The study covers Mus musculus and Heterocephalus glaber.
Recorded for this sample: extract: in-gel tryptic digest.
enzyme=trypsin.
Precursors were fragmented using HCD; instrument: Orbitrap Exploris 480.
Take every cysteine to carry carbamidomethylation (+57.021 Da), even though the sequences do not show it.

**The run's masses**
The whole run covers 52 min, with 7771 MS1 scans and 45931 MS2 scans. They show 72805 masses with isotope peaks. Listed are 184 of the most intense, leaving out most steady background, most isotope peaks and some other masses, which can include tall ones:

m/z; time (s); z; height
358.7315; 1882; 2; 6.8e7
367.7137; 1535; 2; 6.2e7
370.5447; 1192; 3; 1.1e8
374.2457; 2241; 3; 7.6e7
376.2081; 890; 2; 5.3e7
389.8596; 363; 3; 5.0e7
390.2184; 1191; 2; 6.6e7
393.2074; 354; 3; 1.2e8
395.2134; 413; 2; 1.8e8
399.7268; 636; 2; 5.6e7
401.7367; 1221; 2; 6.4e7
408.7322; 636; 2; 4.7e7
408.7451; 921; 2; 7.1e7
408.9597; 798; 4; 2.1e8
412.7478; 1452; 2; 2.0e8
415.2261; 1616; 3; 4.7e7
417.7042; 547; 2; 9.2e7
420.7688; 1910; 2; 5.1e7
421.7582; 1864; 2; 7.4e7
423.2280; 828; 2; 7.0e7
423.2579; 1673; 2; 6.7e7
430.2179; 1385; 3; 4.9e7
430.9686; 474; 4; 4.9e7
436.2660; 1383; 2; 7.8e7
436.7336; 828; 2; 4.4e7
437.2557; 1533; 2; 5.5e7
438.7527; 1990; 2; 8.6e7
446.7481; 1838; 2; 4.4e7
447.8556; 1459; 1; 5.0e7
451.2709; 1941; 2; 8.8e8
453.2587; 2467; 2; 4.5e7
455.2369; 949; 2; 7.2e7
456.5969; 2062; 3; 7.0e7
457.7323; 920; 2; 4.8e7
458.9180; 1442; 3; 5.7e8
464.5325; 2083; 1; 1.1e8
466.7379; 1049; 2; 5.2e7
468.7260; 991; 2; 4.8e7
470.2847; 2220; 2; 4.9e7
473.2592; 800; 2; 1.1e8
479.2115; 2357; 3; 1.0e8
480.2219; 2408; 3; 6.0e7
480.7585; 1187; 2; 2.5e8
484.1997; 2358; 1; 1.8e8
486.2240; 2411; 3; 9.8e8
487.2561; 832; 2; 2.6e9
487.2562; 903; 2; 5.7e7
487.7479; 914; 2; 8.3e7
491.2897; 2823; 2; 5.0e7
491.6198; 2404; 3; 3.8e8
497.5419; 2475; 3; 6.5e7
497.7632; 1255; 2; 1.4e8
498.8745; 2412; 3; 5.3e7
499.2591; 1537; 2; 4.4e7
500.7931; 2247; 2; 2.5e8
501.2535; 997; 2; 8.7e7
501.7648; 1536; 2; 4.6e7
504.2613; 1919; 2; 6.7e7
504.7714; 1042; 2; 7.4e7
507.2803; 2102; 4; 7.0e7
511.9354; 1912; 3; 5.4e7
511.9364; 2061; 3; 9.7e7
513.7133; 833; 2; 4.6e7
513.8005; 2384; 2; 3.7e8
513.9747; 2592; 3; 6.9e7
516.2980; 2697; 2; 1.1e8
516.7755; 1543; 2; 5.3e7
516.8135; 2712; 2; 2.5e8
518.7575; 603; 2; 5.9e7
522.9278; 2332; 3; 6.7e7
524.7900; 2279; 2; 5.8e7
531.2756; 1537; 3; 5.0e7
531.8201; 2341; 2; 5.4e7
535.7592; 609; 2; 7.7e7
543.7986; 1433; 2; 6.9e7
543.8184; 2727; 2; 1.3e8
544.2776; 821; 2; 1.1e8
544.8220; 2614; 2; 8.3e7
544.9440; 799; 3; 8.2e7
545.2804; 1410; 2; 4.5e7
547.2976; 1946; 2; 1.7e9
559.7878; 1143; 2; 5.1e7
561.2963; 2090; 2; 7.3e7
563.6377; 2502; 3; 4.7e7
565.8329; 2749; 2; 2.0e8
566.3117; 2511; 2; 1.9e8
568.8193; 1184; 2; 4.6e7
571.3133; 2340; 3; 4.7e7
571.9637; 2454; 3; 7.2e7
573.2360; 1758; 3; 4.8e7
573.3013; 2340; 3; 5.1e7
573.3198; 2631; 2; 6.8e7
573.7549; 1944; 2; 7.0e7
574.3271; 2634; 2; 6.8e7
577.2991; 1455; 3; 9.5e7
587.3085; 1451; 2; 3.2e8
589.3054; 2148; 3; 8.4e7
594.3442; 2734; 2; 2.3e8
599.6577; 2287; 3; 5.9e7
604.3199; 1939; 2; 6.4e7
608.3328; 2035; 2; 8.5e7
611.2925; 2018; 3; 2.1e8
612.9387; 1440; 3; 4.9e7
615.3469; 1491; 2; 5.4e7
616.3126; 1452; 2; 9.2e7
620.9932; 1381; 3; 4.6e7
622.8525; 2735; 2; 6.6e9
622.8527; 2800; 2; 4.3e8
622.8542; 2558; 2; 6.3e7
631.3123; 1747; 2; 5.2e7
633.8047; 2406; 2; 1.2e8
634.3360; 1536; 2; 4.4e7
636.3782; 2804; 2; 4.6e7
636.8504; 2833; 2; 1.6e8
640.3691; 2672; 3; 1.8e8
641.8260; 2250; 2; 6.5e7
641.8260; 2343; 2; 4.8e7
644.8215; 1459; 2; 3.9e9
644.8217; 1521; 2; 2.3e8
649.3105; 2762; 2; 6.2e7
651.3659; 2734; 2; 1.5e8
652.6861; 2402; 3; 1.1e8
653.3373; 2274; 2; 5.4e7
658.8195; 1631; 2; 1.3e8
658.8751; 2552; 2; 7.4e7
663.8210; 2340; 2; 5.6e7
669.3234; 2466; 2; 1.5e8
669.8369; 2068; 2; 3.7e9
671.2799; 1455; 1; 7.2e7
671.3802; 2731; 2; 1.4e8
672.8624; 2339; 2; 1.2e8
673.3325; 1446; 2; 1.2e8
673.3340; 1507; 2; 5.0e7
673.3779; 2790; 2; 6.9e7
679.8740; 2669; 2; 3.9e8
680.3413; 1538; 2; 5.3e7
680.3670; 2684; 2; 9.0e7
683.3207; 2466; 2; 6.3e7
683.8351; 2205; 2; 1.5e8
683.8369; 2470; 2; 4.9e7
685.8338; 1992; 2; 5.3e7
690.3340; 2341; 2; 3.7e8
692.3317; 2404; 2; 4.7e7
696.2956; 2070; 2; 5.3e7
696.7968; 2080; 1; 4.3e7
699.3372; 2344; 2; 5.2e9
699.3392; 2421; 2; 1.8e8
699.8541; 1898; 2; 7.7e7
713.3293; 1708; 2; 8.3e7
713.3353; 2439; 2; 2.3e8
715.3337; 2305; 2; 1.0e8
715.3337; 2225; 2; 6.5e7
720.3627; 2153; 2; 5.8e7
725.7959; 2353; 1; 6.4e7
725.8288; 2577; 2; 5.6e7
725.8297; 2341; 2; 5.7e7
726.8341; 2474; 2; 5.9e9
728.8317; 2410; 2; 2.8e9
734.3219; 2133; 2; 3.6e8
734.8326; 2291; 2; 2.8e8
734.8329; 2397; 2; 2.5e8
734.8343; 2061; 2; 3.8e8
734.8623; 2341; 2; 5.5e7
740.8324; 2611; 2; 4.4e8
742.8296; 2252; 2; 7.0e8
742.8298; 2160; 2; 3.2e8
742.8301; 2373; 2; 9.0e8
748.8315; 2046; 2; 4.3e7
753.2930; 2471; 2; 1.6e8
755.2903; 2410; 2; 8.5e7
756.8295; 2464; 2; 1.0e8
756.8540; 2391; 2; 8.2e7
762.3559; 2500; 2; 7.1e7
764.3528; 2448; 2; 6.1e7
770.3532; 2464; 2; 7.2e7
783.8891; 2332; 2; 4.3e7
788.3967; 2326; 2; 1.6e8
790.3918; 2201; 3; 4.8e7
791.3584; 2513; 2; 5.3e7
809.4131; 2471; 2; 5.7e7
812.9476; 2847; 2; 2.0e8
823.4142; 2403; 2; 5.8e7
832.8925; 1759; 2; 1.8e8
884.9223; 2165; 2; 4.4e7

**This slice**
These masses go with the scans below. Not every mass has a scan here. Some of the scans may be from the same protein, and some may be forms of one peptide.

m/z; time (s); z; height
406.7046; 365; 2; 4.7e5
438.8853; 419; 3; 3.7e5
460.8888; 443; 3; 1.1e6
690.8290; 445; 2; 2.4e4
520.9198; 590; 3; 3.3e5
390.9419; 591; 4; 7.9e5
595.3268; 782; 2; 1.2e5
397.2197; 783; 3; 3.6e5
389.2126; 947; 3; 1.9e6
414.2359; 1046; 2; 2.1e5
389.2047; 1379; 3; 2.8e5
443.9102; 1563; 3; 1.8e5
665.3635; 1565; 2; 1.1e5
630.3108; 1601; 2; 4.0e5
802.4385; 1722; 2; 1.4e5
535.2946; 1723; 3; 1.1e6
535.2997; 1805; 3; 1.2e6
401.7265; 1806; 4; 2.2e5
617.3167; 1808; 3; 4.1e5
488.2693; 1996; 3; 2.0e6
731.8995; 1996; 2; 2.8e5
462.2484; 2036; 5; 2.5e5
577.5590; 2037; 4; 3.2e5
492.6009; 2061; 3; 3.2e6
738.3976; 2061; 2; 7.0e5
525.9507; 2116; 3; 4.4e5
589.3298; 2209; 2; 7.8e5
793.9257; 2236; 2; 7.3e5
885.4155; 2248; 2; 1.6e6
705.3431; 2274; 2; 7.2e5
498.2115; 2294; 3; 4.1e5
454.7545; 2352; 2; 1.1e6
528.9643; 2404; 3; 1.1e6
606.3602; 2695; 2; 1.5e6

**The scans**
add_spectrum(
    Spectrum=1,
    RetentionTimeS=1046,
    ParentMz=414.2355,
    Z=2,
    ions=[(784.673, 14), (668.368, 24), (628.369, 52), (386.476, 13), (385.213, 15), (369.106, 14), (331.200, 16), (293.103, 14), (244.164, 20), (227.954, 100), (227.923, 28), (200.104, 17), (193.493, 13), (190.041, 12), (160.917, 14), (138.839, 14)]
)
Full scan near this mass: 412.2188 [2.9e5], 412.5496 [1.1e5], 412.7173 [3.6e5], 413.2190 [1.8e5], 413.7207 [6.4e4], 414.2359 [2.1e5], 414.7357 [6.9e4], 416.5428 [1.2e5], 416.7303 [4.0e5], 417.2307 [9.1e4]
Candidate sequences:
1. AQPSLSPK (good)
Protein: Cytoplasmic 60S subunit biogenesis factor ZNF622 (GW7_09634, G5B0Y0, Heterocephalus glaber)
Peak assignments:
244.164 → y2
331.200 → y3
628.369 → y6
200.104 → b2

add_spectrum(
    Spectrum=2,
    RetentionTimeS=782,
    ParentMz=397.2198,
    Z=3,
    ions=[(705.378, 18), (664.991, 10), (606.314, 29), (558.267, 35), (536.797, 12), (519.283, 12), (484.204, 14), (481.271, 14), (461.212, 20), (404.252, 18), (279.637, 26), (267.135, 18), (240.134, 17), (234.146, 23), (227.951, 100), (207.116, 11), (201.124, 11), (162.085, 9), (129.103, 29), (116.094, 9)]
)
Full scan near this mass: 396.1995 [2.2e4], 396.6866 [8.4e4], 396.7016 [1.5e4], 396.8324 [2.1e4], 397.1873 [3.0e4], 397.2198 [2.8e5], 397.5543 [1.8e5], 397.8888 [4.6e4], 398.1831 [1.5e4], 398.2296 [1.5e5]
Candidate sequences:
1. VEKQVSDAVSK (firm)
Protein: Succinate-semialdehyde dehydrogenase (Aldh5a1, A0AAX6PBK3, Heterocephalus glaber)
Peak assignments:
234.146 → y2
404.252 → y4
519.283 → y5
606.314 → y6
705.378 → y7
481.271 → y9^2
129.103 → y1-H2O
201.124 → a2

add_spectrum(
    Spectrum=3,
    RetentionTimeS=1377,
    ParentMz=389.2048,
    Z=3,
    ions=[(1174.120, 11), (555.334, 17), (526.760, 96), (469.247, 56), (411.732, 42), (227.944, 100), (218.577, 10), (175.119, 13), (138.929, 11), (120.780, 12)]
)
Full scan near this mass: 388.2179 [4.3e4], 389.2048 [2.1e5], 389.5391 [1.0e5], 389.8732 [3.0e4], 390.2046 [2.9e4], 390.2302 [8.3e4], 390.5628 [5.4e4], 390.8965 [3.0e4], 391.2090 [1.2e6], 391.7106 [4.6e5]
Candidate sequences:
1. LDDSYRLQR (firm)
Protein: Spectrin alpha chain, non-erythrocytic 1 (Sptan1, P16546, Mus musculus)
Peak assignments:
175.119 → y1
411.732 → y6^2
469.247 → y7^2
526.760 → y8^2
555.334 → y4-NH3

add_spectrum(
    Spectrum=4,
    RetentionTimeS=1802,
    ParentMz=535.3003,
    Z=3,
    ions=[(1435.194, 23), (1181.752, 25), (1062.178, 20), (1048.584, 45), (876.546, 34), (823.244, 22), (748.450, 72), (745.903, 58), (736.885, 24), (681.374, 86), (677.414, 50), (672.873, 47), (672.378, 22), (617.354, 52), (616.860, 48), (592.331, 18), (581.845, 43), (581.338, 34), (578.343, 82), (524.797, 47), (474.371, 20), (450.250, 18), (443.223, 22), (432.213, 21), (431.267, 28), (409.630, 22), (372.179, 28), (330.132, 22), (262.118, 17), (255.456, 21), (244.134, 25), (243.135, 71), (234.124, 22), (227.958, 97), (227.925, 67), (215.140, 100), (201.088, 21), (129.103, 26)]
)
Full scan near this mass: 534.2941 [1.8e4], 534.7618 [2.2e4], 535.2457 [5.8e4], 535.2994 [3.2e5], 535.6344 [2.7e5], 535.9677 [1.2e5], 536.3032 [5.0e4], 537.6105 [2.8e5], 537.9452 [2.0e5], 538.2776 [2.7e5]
Candidate sequences:
1. IEEALGDKAVFAGRK (firm)
Protein: Beta-enolase (Eno3, P21550, Mus musculus)
Peak assignments:
431.267 → y4
578.343 → y5
677.414 → y6
748.450 → y7
876.546 → y8
1048.584 → y10
524.797 → y10^2
581.338 → y11^2
616.860 → y12^2
681.374 → y13^2
745.903 → y14^2
243.135 → b2
372.179 → b3
129.103 → y1-H2O
672.378 → y13-H2O^2
672.873 → y13-NH3^2
736.885 → y14-H2O^2
215.140 → a2
201.088 → internal EA
330.132 → internal EEA
581.845 → y11^2 M+1

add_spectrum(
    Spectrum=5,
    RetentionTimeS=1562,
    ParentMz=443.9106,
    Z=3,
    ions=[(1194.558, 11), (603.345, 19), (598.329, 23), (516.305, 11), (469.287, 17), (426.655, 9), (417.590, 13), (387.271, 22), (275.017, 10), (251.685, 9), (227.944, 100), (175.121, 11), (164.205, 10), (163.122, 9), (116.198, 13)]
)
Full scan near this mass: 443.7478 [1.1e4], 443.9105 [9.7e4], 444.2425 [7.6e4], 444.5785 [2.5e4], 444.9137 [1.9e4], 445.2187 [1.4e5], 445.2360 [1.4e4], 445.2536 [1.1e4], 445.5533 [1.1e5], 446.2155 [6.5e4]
Candidate sequences:
1. NRVVEESELVR (firm)
Protein: Complement component C9 (C9, A0AAX6PDB2, Heterocephalus glaber)
Peak assignments:
175.121 → y1
387.271 → y3
603.345 → y5
469.287 → b4
598.329 → b5

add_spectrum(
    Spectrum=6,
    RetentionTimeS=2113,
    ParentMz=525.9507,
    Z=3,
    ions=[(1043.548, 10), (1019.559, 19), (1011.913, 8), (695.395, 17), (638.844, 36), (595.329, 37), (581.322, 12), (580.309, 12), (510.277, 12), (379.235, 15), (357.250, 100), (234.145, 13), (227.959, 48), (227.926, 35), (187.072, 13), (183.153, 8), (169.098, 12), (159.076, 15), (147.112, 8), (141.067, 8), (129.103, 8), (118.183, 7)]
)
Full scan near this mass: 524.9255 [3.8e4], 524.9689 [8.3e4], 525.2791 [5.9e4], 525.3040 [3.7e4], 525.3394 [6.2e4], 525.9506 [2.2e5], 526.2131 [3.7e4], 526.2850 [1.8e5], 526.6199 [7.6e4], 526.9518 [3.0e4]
Candidate sequences:
1. ADLSGISGGRDLSISK (good)
Protein: Leukocyte elastase inhibitor (SERPINB1, G5BKF2, Heterocephalus glaber)
Peak assignments:
147.112 → y1
234.145 → y2
1019.559 → y10
510.277 → y10^2
595.329 → y12^2
638.844 → y13^2
695.395 → y14^2
187.072 → b2
129.103 → y1-H2O
159.076 → a2

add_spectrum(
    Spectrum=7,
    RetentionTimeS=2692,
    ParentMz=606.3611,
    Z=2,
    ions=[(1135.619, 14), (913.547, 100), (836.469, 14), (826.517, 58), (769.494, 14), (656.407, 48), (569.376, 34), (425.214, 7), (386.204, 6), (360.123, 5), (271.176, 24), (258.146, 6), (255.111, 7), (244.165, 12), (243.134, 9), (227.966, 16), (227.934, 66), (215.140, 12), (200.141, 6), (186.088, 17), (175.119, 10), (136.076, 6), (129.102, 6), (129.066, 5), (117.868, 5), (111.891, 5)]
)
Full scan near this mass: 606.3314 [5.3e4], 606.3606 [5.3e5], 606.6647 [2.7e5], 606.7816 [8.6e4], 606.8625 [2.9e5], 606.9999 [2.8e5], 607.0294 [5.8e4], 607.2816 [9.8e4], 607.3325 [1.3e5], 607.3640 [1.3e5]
Candidate sequences:
1. AGGLSGLSPALLR (firm)
Protein: Succinate-semialdehyde dehydrogenase (Aldh5a1, A0AAX6PBK3, Heterocephalus glaber)
Peak assignments:
175.119 → y1
569.376 → y5
656.407 → y6
769.494 → y7
826.517 → y8
913.547 → y9
129.066 → b2
186.088 → b3
386.204 → b5
271.176 → y2-NH3
425.214 → b6-H2O
258.146 → internal GLS

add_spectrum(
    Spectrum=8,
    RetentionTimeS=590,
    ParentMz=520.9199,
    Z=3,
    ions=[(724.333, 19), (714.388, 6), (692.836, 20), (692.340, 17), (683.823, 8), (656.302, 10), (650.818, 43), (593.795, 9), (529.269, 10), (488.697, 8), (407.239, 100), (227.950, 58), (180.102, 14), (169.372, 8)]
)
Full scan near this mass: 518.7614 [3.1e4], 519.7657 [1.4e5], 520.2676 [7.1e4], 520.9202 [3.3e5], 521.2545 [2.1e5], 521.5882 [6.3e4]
Candidate sequences:
1. IM[Oxidation]NEEDPEKQRR (good)
Protein: PAT complex subunit CCDC47 (Ccdc47, Q9D024, Mus musculus)
Peak assignments:
407.239 → y6^2
529.269 → y8^2
593.795 → y9^2
650.818 → y10^2
724.333 → y11^2
692.340 → y11-CH4SO^2
692.836 → y11-CH4SO^2 M+1

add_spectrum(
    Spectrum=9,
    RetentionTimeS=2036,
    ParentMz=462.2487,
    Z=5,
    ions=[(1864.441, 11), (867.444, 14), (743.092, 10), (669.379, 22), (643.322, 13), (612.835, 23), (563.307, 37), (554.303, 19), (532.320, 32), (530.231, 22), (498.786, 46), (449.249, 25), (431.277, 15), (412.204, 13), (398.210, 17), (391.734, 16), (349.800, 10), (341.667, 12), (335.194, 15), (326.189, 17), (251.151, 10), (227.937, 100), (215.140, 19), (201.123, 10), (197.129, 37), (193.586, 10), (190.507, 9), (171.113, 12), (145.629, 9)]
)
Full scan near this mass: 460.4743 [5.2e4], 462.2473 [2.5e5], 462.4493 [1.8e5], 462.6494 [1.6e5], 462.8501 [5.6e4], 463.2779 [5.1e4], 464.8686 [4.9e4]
Candidate sequences:
1. EILDSRGNPTVEVDLHTAKGR (good)
Protein: Beta-enolase (Eno3, P21550, Mus musculus)
Peak assignments:
431.277 → y4
532.320 → y5
669.379 → y6
335.194 → y6^2
391.734 → y7^2
449.249 → y8^2
498.786 → y9^2
563.307 → y10^2
612.835 → y11^2
326.189 → y6-H2O^2
554.303 → y10-H2O^2
867.444 → b8-H2O
215.140 → a2
201.123 → internal TV
251.151 → internal LH

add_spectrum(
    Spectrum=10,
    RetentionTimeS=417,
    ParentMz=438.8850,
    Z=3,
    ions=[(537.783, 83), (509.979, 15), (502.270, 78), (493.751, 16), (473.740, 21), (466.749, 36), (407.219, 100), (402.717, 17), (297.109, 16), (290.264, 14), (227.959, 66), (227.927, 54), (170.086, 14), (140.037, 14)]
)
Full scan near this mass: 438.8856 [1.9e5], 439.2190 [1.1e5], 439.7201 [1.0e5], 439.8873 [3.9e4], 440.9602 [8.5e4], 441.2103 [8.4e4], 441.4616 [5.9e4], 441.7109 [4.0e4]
Candidate sequences:
1. [Gln->pyro-Glu]-QEAAQSRREEK (good)
Protein: PAT complex subunit CCDC47 (Ccdc47, Q9D024, Mus musculus)
Peak assignments:
402.717 → y6^2
466.749 → y7^2
502.270 → y8^2
537.783 → y9^2
493.751 → y8-NH3^2

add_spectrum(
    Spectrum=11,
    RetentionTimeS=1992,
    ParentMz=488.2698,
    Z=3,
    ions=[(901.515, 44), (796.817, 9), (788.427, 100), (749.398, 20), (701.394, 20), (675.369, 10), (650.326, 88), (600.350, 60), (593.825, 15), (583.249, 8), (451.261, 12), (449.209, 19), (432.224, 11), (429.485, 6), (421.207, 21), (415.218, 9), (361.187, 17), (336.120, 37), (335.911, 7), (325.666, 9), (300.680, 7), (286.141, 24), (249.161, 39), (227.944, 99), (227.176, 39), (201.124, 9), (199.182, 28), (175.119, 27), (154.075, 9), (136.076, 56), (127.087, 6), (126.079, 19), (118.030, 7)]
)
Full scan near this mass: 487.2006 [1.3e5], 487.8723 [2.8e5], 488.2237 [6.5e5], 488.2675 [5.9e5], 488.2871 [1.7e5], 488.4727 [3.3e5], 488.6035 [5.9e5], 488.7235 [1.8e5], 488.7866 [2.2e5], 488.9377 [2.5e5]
Candidate sequences:
1. IYGDIISTPAKER (firm)
Protein: Succinate-semialdehyde dehydrogenase (Aldh5a1, A0AAX6PBK3, Heterocephalus glaber)
Peak assignments:
175.119 → y1
600.350 → y5
300.680 → y5^2
701.394 → y6
788.427 → y7
901.515 → y8
451.261 → y8^2
593.825 → y11^2
449.209 → b4
675.369 → b6
249.161 → a2
421.207 → a4
199.182 → internal II-CO
201.124 → internal IS
227.176 → internal II
286.141 → internal GDI
336.120 → internal YGD
136.076 → Imm-Y

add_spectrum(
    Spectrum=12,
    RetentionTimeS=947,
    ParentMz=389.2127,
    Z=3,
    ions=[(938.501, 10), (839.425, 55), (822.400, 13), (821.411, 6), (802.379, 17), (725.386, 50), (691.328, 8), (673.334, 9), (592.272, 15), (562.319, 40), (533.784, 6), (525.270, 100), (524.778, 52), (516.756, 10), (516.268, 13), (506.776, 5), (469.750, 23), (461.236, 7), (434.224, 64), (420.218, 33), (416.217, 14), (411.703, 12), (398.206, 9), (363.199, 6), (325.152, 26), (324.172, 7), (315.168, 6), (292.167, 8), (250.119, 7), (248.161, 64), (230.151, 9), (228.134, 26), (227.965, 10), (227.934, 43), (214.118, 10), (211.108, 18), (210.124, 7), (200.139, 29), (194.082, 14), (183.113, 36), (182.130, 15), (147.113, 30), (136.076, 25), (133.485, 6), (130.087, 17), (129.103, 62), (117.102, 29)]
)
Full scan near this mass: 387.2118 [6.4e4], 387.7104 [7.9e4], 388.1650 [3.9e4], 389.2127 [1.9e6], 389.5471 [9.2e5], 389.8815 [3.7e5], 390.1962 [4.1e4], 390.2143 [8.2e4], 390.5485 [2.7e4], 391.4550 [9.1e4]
Candidate sequences:
1. VQVNYKGETK (firm)
Protein: Heat shock 70 kDa protein 1B (LOC101700637, A0AAX6PA99, Heterocephalus glaber)
Peak assignments:
147.113 → y1
248.161 → y2
434.224 → y4
562.319 → y5
725.386 → y6
363.199 → y6^2
839.425 → y7
420.218 → y7^2
938.501 → y8
469.750 → y8^2
533.784 → y9^2
228.134 → b2
129.103 → y1-H2O
130.087 → y1-NH3
230.151 → y2-H2O
416.217 → y4-H2O
821.411 → y7-H2O
822.400 → y7-NH3
411.703 → y7-NH3^2
461.236 → y8-NH3^2
524.778 → y9-H2O^2
525.270 → y9-NH3^2
210.124 → b2-H2O
211.108 → b2-NH3
200.139 → a2
214.118 → internal VN
292.167 → internal YK
315.168 → internal KGE
136.076 → Imm-Y

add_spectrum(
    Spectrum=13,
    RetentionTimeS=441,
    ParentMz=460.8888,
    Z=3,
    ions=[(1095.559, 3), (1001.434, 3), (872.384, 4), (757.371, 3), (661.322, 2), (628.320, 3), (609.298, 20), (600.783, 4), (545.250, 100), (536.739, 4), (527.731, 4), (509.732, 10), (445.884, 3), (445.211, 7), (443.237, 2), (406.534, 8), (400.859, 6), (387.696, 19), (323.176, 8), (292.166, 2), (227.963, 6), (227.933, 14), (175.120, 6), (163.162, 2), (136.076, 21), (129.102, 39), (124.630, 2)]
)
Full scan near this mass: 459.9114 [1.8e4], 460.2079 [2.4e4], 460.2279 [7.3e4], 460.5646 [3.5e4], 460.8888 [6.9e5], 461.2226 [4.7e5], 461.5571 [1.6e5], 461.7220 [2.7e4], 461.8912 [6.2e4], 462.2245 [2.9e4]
Candidate sequences:
1. YKAEDEGQRER (firm)
Protein: Heat shock 70 kDa protein 1B (LOC101700637, A0AAX6PA99, Heterocephalus glaber)
Peak assignments:
175.120 → y1
323.176 → y5^2
387.696 → y6^2
445.211 → y7^2
509.732 → y8^2
545.250 → y9^2
609.298 → y10^2
406.534 → y10^3
292.166 → b2
443.237 → y3-NH3
628.320 → y5-NH3
872.384 → y7-NH3
1001.434 → y8-NH3
536.739 → y9-NH3^2
600.783 → y10-NH3^2
136.076 → Imm-Y

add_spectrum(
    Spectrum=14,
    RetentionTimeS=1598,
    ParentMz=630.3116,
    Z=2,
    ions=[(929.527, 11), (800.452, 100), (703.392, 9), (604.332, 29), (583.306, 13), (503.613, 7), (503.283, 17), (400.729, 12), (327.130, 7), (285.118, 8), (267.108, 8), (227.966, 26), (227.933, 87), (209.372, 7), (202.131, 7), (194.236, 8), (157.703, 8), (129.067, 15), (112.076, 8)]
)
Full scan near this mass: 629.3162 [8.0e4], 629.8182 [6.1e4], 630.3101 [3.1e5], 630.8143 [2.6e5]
Candidate sequences: unidentified

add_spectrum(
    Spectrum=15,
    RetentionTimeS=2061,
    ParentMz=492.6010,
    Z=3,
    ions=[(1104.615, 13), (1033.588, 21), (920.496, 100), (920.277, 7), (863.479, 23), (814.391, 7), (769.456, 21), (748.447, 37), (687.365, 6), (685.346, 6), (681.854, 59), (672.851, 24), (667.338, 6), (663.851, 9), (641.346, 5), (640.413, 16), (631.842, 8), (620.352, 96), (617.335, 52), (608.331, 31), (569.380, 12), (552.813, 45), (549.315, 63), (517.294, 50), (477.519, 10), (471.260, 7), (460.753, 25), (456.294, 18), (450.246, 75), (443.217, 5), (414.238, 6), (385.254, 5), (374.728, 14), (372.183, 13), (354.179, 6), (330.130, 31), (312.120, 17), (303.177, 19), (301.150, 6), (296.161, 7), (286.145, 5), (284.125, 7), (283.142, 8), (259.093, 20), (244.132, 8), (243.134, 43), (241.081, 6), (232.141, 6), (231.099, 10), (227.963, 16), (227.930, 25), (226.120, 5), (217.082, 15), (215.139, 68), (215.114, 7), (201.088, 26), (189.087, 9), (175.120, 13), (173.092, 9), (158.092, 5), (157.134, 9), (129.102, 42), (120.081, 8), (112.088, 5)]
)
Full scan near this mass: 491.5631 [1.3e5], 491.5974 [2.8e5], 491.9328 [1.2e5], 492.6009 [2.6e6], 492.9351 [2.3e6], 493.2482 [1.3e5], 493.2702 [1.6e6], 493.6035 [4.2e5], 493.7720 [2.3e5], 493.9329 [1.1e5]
Relative to scan 4, the neutral mass is about 128.10 Da lighter. Recurring here: scan 4's b2. Shifted by that mass: scan 4's y4 to 303.177 (y3 here), y5 to 450.246 (y4 here), y6 to 549.315 (y5 here), y7 to 620.352 (y6 here), y8 to 748.447 (y7 here).
Candidate sequences:
1. IEEALGDKAVFAGR (firm)
Protein: Beta-enolase (Eno3, P21550, Mus musculus)
Peak assignments:
175.120 → y1
232.141 → y2
303.177 → y3
450.246 → y4
549.315 → y5
620.352 → y6
748.447 → y7
374.728 → y7^2
863.479 → y8
920.496 → y9
460.753 → y9^2
1033.588 → y10
517.294 → y10^2
1104.615 → y11
552.813 → y11^2
617.335 → y12^2
681.854 → y13^2
243.134 → b2
443.217 → b4
158.092 → y1-NH3
215.114 → y2-NH3
608.331 → y12-H2O^2
672.851 → y13-H2O^2
215.139 → a2
173.092 → internal EA-CO
201.088 → internal EA
231.099 → internal EE-CO
241.081 → internal EE-H2O
244.132 → internal DK
259.093 → internal EE
301.150 → internal GDK
312.120 → internal EEA-H2O
330.130 → internal EEA
414.238 → internal LGDK
112.088 → Imm-R-NH3
120.081 → Imm-F

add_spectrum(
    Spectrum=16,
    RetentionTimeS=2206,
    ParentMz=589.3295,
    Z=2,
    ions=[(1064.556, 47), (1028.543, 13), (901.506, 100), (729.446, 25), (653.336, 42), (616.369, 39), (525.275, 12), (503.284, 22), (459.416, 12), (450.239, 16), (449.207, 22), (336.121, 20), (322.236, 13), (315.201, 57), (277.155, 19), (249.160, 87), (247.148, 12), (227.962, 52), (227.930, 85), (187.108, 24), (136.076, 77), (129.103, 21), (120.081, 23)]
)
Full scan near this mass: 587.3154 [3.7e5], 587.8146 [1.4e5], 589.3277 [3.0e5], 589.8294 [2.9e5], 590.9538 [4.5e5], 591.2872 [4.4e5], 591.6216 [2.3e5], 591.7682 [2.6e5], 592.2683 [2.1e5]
Compared with scan 11, the neutral mass is about 285.14 Da lighter. Recurring here: that scan's b4. Shifted by that mass: that scan's y5 to 315.201 (y3 here), y7 to 503.284 (y5 here), y8 to 616.369 (y6 here).
Candidate sequences:
1. IYGDIISTPAK (firm)
Protein: Succinate-semialdehyde dehydrogenase (Aldh5a1, A0AAX6PBK3, Heterocephalus glaber)
Peak assignments:
315.201 → y3
503.284 → y5
616.369 → y6
729.446 → y7
901.506 → y9
1064.556 → y10
277.155 → b2
449.207 → b4
129.103 → y1-H2O
249.160 → a2
336.121 → internal YGD
136.076 → Imm-Y

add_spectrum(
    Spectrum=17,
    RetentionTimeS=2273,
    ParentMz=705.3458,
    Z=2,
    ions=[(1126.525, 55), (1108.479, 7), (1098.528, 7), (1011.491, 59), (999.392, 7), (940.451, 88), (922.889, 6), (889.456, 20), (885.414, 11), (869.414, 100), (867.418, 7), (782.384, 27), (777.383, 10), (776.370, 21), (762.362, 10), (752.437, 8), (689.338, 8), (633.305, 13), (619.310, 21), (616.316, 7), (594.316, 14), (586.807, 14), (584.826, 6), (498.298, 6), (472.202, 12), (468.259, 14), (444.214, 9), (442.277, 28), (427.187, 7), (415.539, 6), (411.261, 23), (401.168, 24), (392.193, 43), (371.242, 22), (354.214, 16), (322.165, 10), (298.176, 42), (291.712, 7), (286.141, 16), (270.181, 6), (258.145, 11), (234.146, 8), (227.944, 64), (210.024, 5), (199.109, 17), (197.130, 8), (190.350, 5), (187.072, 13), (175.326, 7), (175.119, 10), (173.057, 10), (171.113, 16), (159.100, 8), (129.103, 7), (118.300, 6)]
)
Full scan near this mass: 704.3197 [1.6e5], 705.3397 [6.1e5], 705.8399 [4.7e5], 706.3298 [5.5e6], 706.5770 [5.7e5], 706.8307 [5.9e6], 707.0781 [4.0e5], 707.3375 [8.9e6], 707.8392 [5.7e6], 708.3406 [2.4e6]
Candidate sequences: not identified

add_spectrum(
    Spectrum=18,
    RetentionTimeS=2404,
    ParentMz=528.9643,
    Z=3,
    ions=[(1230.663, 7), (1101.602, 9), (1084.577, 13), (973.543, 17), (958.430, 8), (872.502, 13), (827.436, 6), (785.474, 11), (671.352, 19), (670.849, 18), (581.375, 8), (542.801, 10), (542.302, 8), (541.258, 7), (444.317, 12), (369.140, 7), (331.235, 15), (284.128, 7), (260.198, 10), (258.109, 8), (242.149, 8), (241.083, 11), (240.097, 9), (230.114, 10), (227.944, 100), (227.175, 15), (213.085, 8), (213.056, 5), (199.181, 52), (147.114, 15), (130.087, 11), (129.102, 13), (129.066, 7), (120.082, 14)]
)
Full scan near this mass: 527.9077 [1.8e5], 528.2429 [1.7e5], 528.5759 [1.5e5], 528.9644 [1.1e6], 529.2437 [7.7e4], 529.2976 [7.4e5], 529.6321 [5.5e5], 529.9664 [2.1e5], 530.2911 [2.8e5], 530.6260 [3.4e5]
Candidate sequences:
1. IIQEQTSGFHLALK (firm)
Protein: Complement component C9 (C9, A0AAX6PDB2, Heterocephalus glaber)
Peak assignments:
147.114 → y1
260.198 → y2
331.235 → y3
444.317 → y4
581.375 → y5
785.474 → y7
872.502 → y8
973.543 → y9
1101.602 → y10
1230.663 → y11
227.175 → b2
129.102 → y1-H2O
130.087 → y1-NH3
1084.577 → y10-NH3
542.302 → y10-H2O^2
542.801 → y10-NH3^2
670.849 → y12-H2O^2
671.352 → y12-NH3^2
199.181 → a2
230.114 → internal QT
240.097 → internal QE-H2O
242.149 → internal IQ
258.109 → internal QE
120.082 → Imm-F

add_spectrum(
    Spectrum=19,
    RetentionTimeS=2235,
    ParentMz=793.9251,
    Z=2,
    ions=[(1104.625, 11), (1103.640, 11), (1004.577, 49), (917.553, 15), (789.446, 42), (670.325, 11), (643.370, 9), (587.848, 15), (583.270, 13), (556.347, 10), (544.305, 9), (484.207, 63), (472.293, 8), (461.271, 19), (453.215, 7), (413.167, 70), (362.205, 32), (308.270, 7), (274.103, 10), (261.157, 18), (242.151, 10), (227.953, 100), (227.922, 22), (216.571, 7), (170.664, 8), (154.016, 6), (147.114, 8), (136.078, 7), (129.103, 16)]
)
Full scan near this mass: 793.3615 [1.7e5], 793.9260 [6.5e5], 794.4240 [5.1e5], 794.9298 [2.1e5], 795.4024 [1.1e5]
Candidate sequences:
1. [Gln->pyro-Glu]-QVSDAVSKGATVVTGGK (firm)
Protein: Succinate-semialdehyde dehydrogenase (Aldh5a1, A0AAX6PBK3, Heterocephalus glaber)
Peak assignments:
147.114 → y1
261.157 → y3
362.205 → y4
461.271 → y5
789.446 → y9
917.553 → y10
1004.577 → y11
1103.640 → y12
587.848 → y13^2
413.167 → b4
484.207 → b5
583.270 → b6
129.103 → y1-H2O
643.370 → y7-H2O
274.103 → internal SDA

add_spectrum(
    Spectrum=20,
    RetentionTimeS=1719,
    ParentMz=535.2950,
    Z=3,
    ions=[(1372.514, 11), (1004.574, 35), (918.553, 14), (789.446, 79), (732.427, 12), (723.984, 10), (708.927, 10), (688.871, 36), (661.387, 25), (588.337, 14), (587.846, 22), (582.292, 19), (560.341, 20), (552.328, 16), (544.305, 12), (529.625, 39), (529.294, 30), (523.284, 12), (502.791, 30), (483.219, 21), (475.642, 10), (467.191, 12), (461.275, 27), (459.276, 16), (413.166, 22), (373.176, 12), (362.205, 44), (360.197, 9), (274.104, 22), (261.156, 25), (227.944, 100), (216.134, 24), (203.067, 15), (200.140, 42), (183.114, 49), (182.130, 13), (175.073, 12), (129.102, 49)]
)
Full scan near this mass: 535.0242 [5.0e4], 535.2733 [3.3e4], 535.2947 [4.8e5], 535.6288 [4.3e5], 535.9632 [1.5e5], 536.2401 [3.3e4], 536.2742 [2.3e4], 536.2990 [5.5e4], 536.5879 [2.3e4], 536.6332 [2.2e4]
Against scan 19, the neutral mass is about 17.03 Da heavier. Recurring here: scan 19's y3, y4, y5, y9, y11 and y13^2.
Candidate sequences:
1. QVSDAVSKGATVVTGGK (firm)
Protein: Succinate-semialdehyde dehydrogenase (Aldh5a1, A0AAX6PBK3, Heterocephalus glaber)
Peak assignments:
261.156 → y3
362.205 → y4
461.275 → y5
560.341 → y6
661.387 → y7
732.427 → y8
789.446 → y9
459.276 → y10^2
1004.574 → y11
502.791 → y11^2
552.328 → y12^2
587.846 → y13^2
688.871 → y15^2
129.102 → y1-H2O
413.166 → b4-NH3
483.219 → b5-H2O
582.292 → b6-H2O
200.140 → a2
529.294 → precursor-H2O^3
529.625 → precursor-NH3^3
175.073 → internal SD-CO
203.067 → internal SD
216.134 → internal SK
274.104 → internal SDA
373.176 → internal VSDA

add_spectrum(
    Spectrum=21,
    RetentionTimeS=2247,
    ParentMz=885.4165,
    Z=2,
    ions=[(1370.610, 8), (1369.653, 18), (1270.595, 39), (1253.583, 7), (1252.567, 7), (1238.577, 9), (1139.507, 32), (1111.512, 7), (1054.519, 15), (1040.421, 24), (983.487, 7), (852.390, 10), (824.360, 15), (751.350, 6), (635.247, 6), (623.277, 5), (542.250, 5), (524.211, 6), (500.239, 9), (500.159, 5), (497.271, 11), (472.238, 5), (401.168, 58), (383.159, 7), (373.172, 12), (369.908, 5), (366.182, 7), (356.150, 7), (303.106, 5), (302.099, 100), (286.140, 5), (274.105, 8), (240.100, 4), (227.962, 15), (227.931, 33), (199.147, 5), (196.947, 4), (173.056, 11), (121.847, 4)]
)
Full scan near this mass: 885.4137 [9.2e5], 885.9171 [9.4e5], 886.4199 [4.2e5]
Candidate sequences: not identified

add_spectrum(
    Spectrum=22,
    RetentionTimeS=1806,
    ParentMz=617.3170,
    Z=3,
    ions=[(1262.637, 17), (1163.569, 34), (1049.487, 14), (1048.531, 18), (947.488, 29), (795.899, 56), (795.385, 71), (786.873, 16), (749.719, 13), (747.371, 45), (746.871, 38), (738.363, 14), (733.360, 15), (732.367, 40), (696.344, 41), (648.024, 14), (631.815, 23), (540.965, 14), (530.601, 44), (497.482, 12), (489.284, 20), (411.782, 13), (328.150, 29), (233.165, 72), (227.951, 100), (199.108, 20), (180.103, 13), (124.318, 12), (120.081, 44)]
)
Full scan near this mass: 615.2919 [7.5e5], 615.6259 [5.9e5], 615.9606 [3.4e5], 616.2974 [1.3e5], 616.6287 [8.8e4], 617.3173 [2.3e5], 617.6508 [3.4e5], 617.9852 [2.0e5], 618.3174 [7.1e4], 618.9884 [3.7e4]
Candidate sequences:
1. FIPTEVDTSKNEVSQR (firm)
Protein: Complement component C9 (C9, A0AAX6PDB2, Heterocephalus glaber)
Peak assignments:
489.284 → y4
732.367 → y6
947.488 → y8
1048.531 → y9
1163.569 → y10
1262.637 → y11
631.815 → y11^2
696.344 → y12^2
746.871 → y13^2
795.385 → y14^2
530.601 → y14^3
738.363 → y13-NH3^2
786.873 → y14-NH3^2
233.165 → a2
199.108 → internal PT
328.150 → internal PTE
120.081 → Imm-F
747.371 → y13^2 M+1

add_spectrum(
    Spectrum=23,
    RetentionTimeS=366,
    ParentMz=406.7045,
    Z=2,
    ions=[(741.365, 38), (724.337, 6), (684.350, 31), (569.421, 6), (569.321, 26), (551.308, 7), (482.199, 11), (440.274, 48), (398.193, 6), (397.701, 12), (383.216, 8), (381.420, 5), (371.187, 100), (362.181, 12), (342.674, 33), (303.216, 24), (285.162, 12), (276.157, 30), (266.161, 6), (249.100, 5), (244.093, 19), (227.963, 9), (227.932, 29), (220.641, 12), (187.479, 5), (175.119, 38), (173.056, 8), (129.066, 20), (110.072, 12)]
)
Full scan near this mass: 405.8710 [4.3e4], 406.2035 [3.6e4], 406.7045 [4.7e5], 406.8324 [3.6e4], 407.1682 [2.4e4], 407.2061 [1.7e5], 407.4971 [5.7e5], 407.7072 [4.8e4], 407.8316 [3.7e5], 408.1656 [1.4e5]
Candidate sequences:
1. AGDEHKR (firm)
Protein: Serine/threonine-protein phosphatase (Ppp5c, G5AUZ1, Heterocephalus glaber)
Peak assignments:
175.119 → y1
303.216 → y2
440.274 → y3
569.321 → y4
285.162 → y4^2
684.350 → y5
342.674 → y5^2
741.365 → y6
371.187 → y6^2
129.066 → b2
244.093 → b3
551.308 → y4-H2O
276.157 → y4-H2O^2
724.337 → y6-NH3
362.181 → y6-H2O^2
397.701 → precursor-H2O^2
398.193 → precursor-NH3^2
173.056 → internal GD
266.161 → internal HK
110.072 → Imm-H

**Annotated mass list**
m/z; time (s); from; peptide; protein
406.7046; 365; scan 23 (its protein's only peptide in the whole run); AGDEHKR; Ppp5c (rests on one peptide)
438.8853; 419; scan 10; [Gln->pyro-Glu]-QEAAQSRREEK; Ccdc47
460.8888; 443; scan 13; YKAEDEGQRER; Heat shock 70 kDa protein 1B (A0AAX6PA99)
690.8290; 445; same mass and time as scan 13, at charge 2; YKAEDEGQRER; Heat shock 70 kDa protein 1B (A0AAX6PA99)
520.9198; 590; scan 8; IM[Oxidation]NEEDPEKQRR; Ccdc47
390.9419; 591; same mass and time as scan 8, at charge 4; IM[Oxidation]NEEDPEKQRR; Ccdc47
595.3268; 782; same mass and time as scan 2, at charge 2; VEKQVSDAVSK; Aldh5a1
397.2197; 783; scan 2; VEKQVSDAVSK; Aldh5a1
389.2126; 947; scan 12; VQVNYKGETK; Heat shock 70 kDa protein 1B (A0AAX6PA99)
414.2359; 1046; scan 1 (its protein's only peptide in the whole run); AQPSLSPK; Cytoplasmic 60S subunit biogenesis factor ZNF622 (G5B0Y0) (rests on one peptide)
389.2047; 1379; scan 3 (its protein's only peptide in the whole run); LDDSYRLQR; Sptan1 (rests on one peptide)
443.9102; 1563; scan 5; NRVVEESELVR; Complement component C9 (A0AAX6PDB2)
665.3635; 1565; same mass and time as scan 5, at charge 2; NRVVEESELVR; Complement component C9 (A0AAX6PDB2)
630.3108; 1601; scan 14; unknown; -
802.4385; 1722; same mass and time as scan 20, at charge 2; QVSDAVSKGATVVTGGK; Aldh5a1
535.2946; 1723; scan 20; QVSDAVSKGATVVTGGK; Aldh5a1
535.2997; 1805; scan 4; IEEALGDKAVFAGRK; Eno3
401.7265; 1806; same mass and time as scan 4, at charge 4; IEEALGDKAVFAGRK; Eno3
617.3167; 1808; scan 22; FIPTEVDTSKNEVSQR; Complement component C9 (A0AAX6PDB2)
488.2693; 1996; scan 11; IYGDIISTPAKER; Aldh5a1
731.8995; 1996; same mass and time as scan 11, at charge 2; IYGDIISTPAKER; Aldh5a1
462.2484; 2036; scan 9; EILDSRGNPTVEVDLHTAKGR; Eno3
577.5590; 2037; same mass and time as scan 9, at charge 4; EILDSRGNPTVEVDLHTAKGR; Eno3
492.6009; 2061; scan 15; IEEALGDKAVFAGR; Eno3
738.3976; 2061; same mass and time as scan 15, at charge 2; IEEALGDKAVFAGR; Eno3
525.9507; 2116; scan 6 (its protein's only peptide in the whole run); ADLSGISGGRDLSISK; SERPINB1 (rests on one peptide)
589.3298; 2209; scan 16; IYGDIISTPAK; Aldh5a1
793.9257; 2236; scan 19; [Gln->pyro-Glu]-QVSDAVSKGATVVTGGK; Aldh5a1
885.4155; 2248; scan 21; unknown; -
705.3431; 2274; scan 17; unknown; -
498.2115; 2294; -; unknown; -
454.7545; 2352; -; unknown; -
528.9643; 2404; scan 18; IIQEQTSGFHLALK; Complement component C9 (A0AAX6PDB2)
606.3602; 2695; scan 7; AGGLSGLSPALLR; Aldh5a1

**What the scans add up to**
- Scans 2, 7, 11, 16, 19 and 20: 5 peptides of Succinate-semialdehyde dehydrogenase (Aldh5a1, A0AAX6PBK3, Heterocephalus glaber). These scans cover residues 27-39, 153-165 and 371-390 of its 514 residues.
- Scans 4, 9 and 15: 3 peptides of Beta-enolase (Eno3, P21550, Mus musculus). These scans cover residues 10-30 and 413-427 of its 434 residues.
- Scans 5, 18 and 22: 3 peptides of Complement component C9 (C9, A0AAX6PDB2, Heterocephalus glaber). These scans cover residues 142-152 and 225-254 of its 549 residues.
- Scans 8 and 10: 2 peptides of PAT complex subunit CCDC47 (Ccdc47, Q9D024, Mus musculus). These scans cover residues 426-436 and 444-455 of its 483 residues.
- Scans 12 and 13: 2 peptides of Heat shock 70 kDa protein 1B (LOC101700637, A0AAX6PA99, Heterocephalus glaber). These scans cover residues 103-112 and 525-535 of its 641 residues.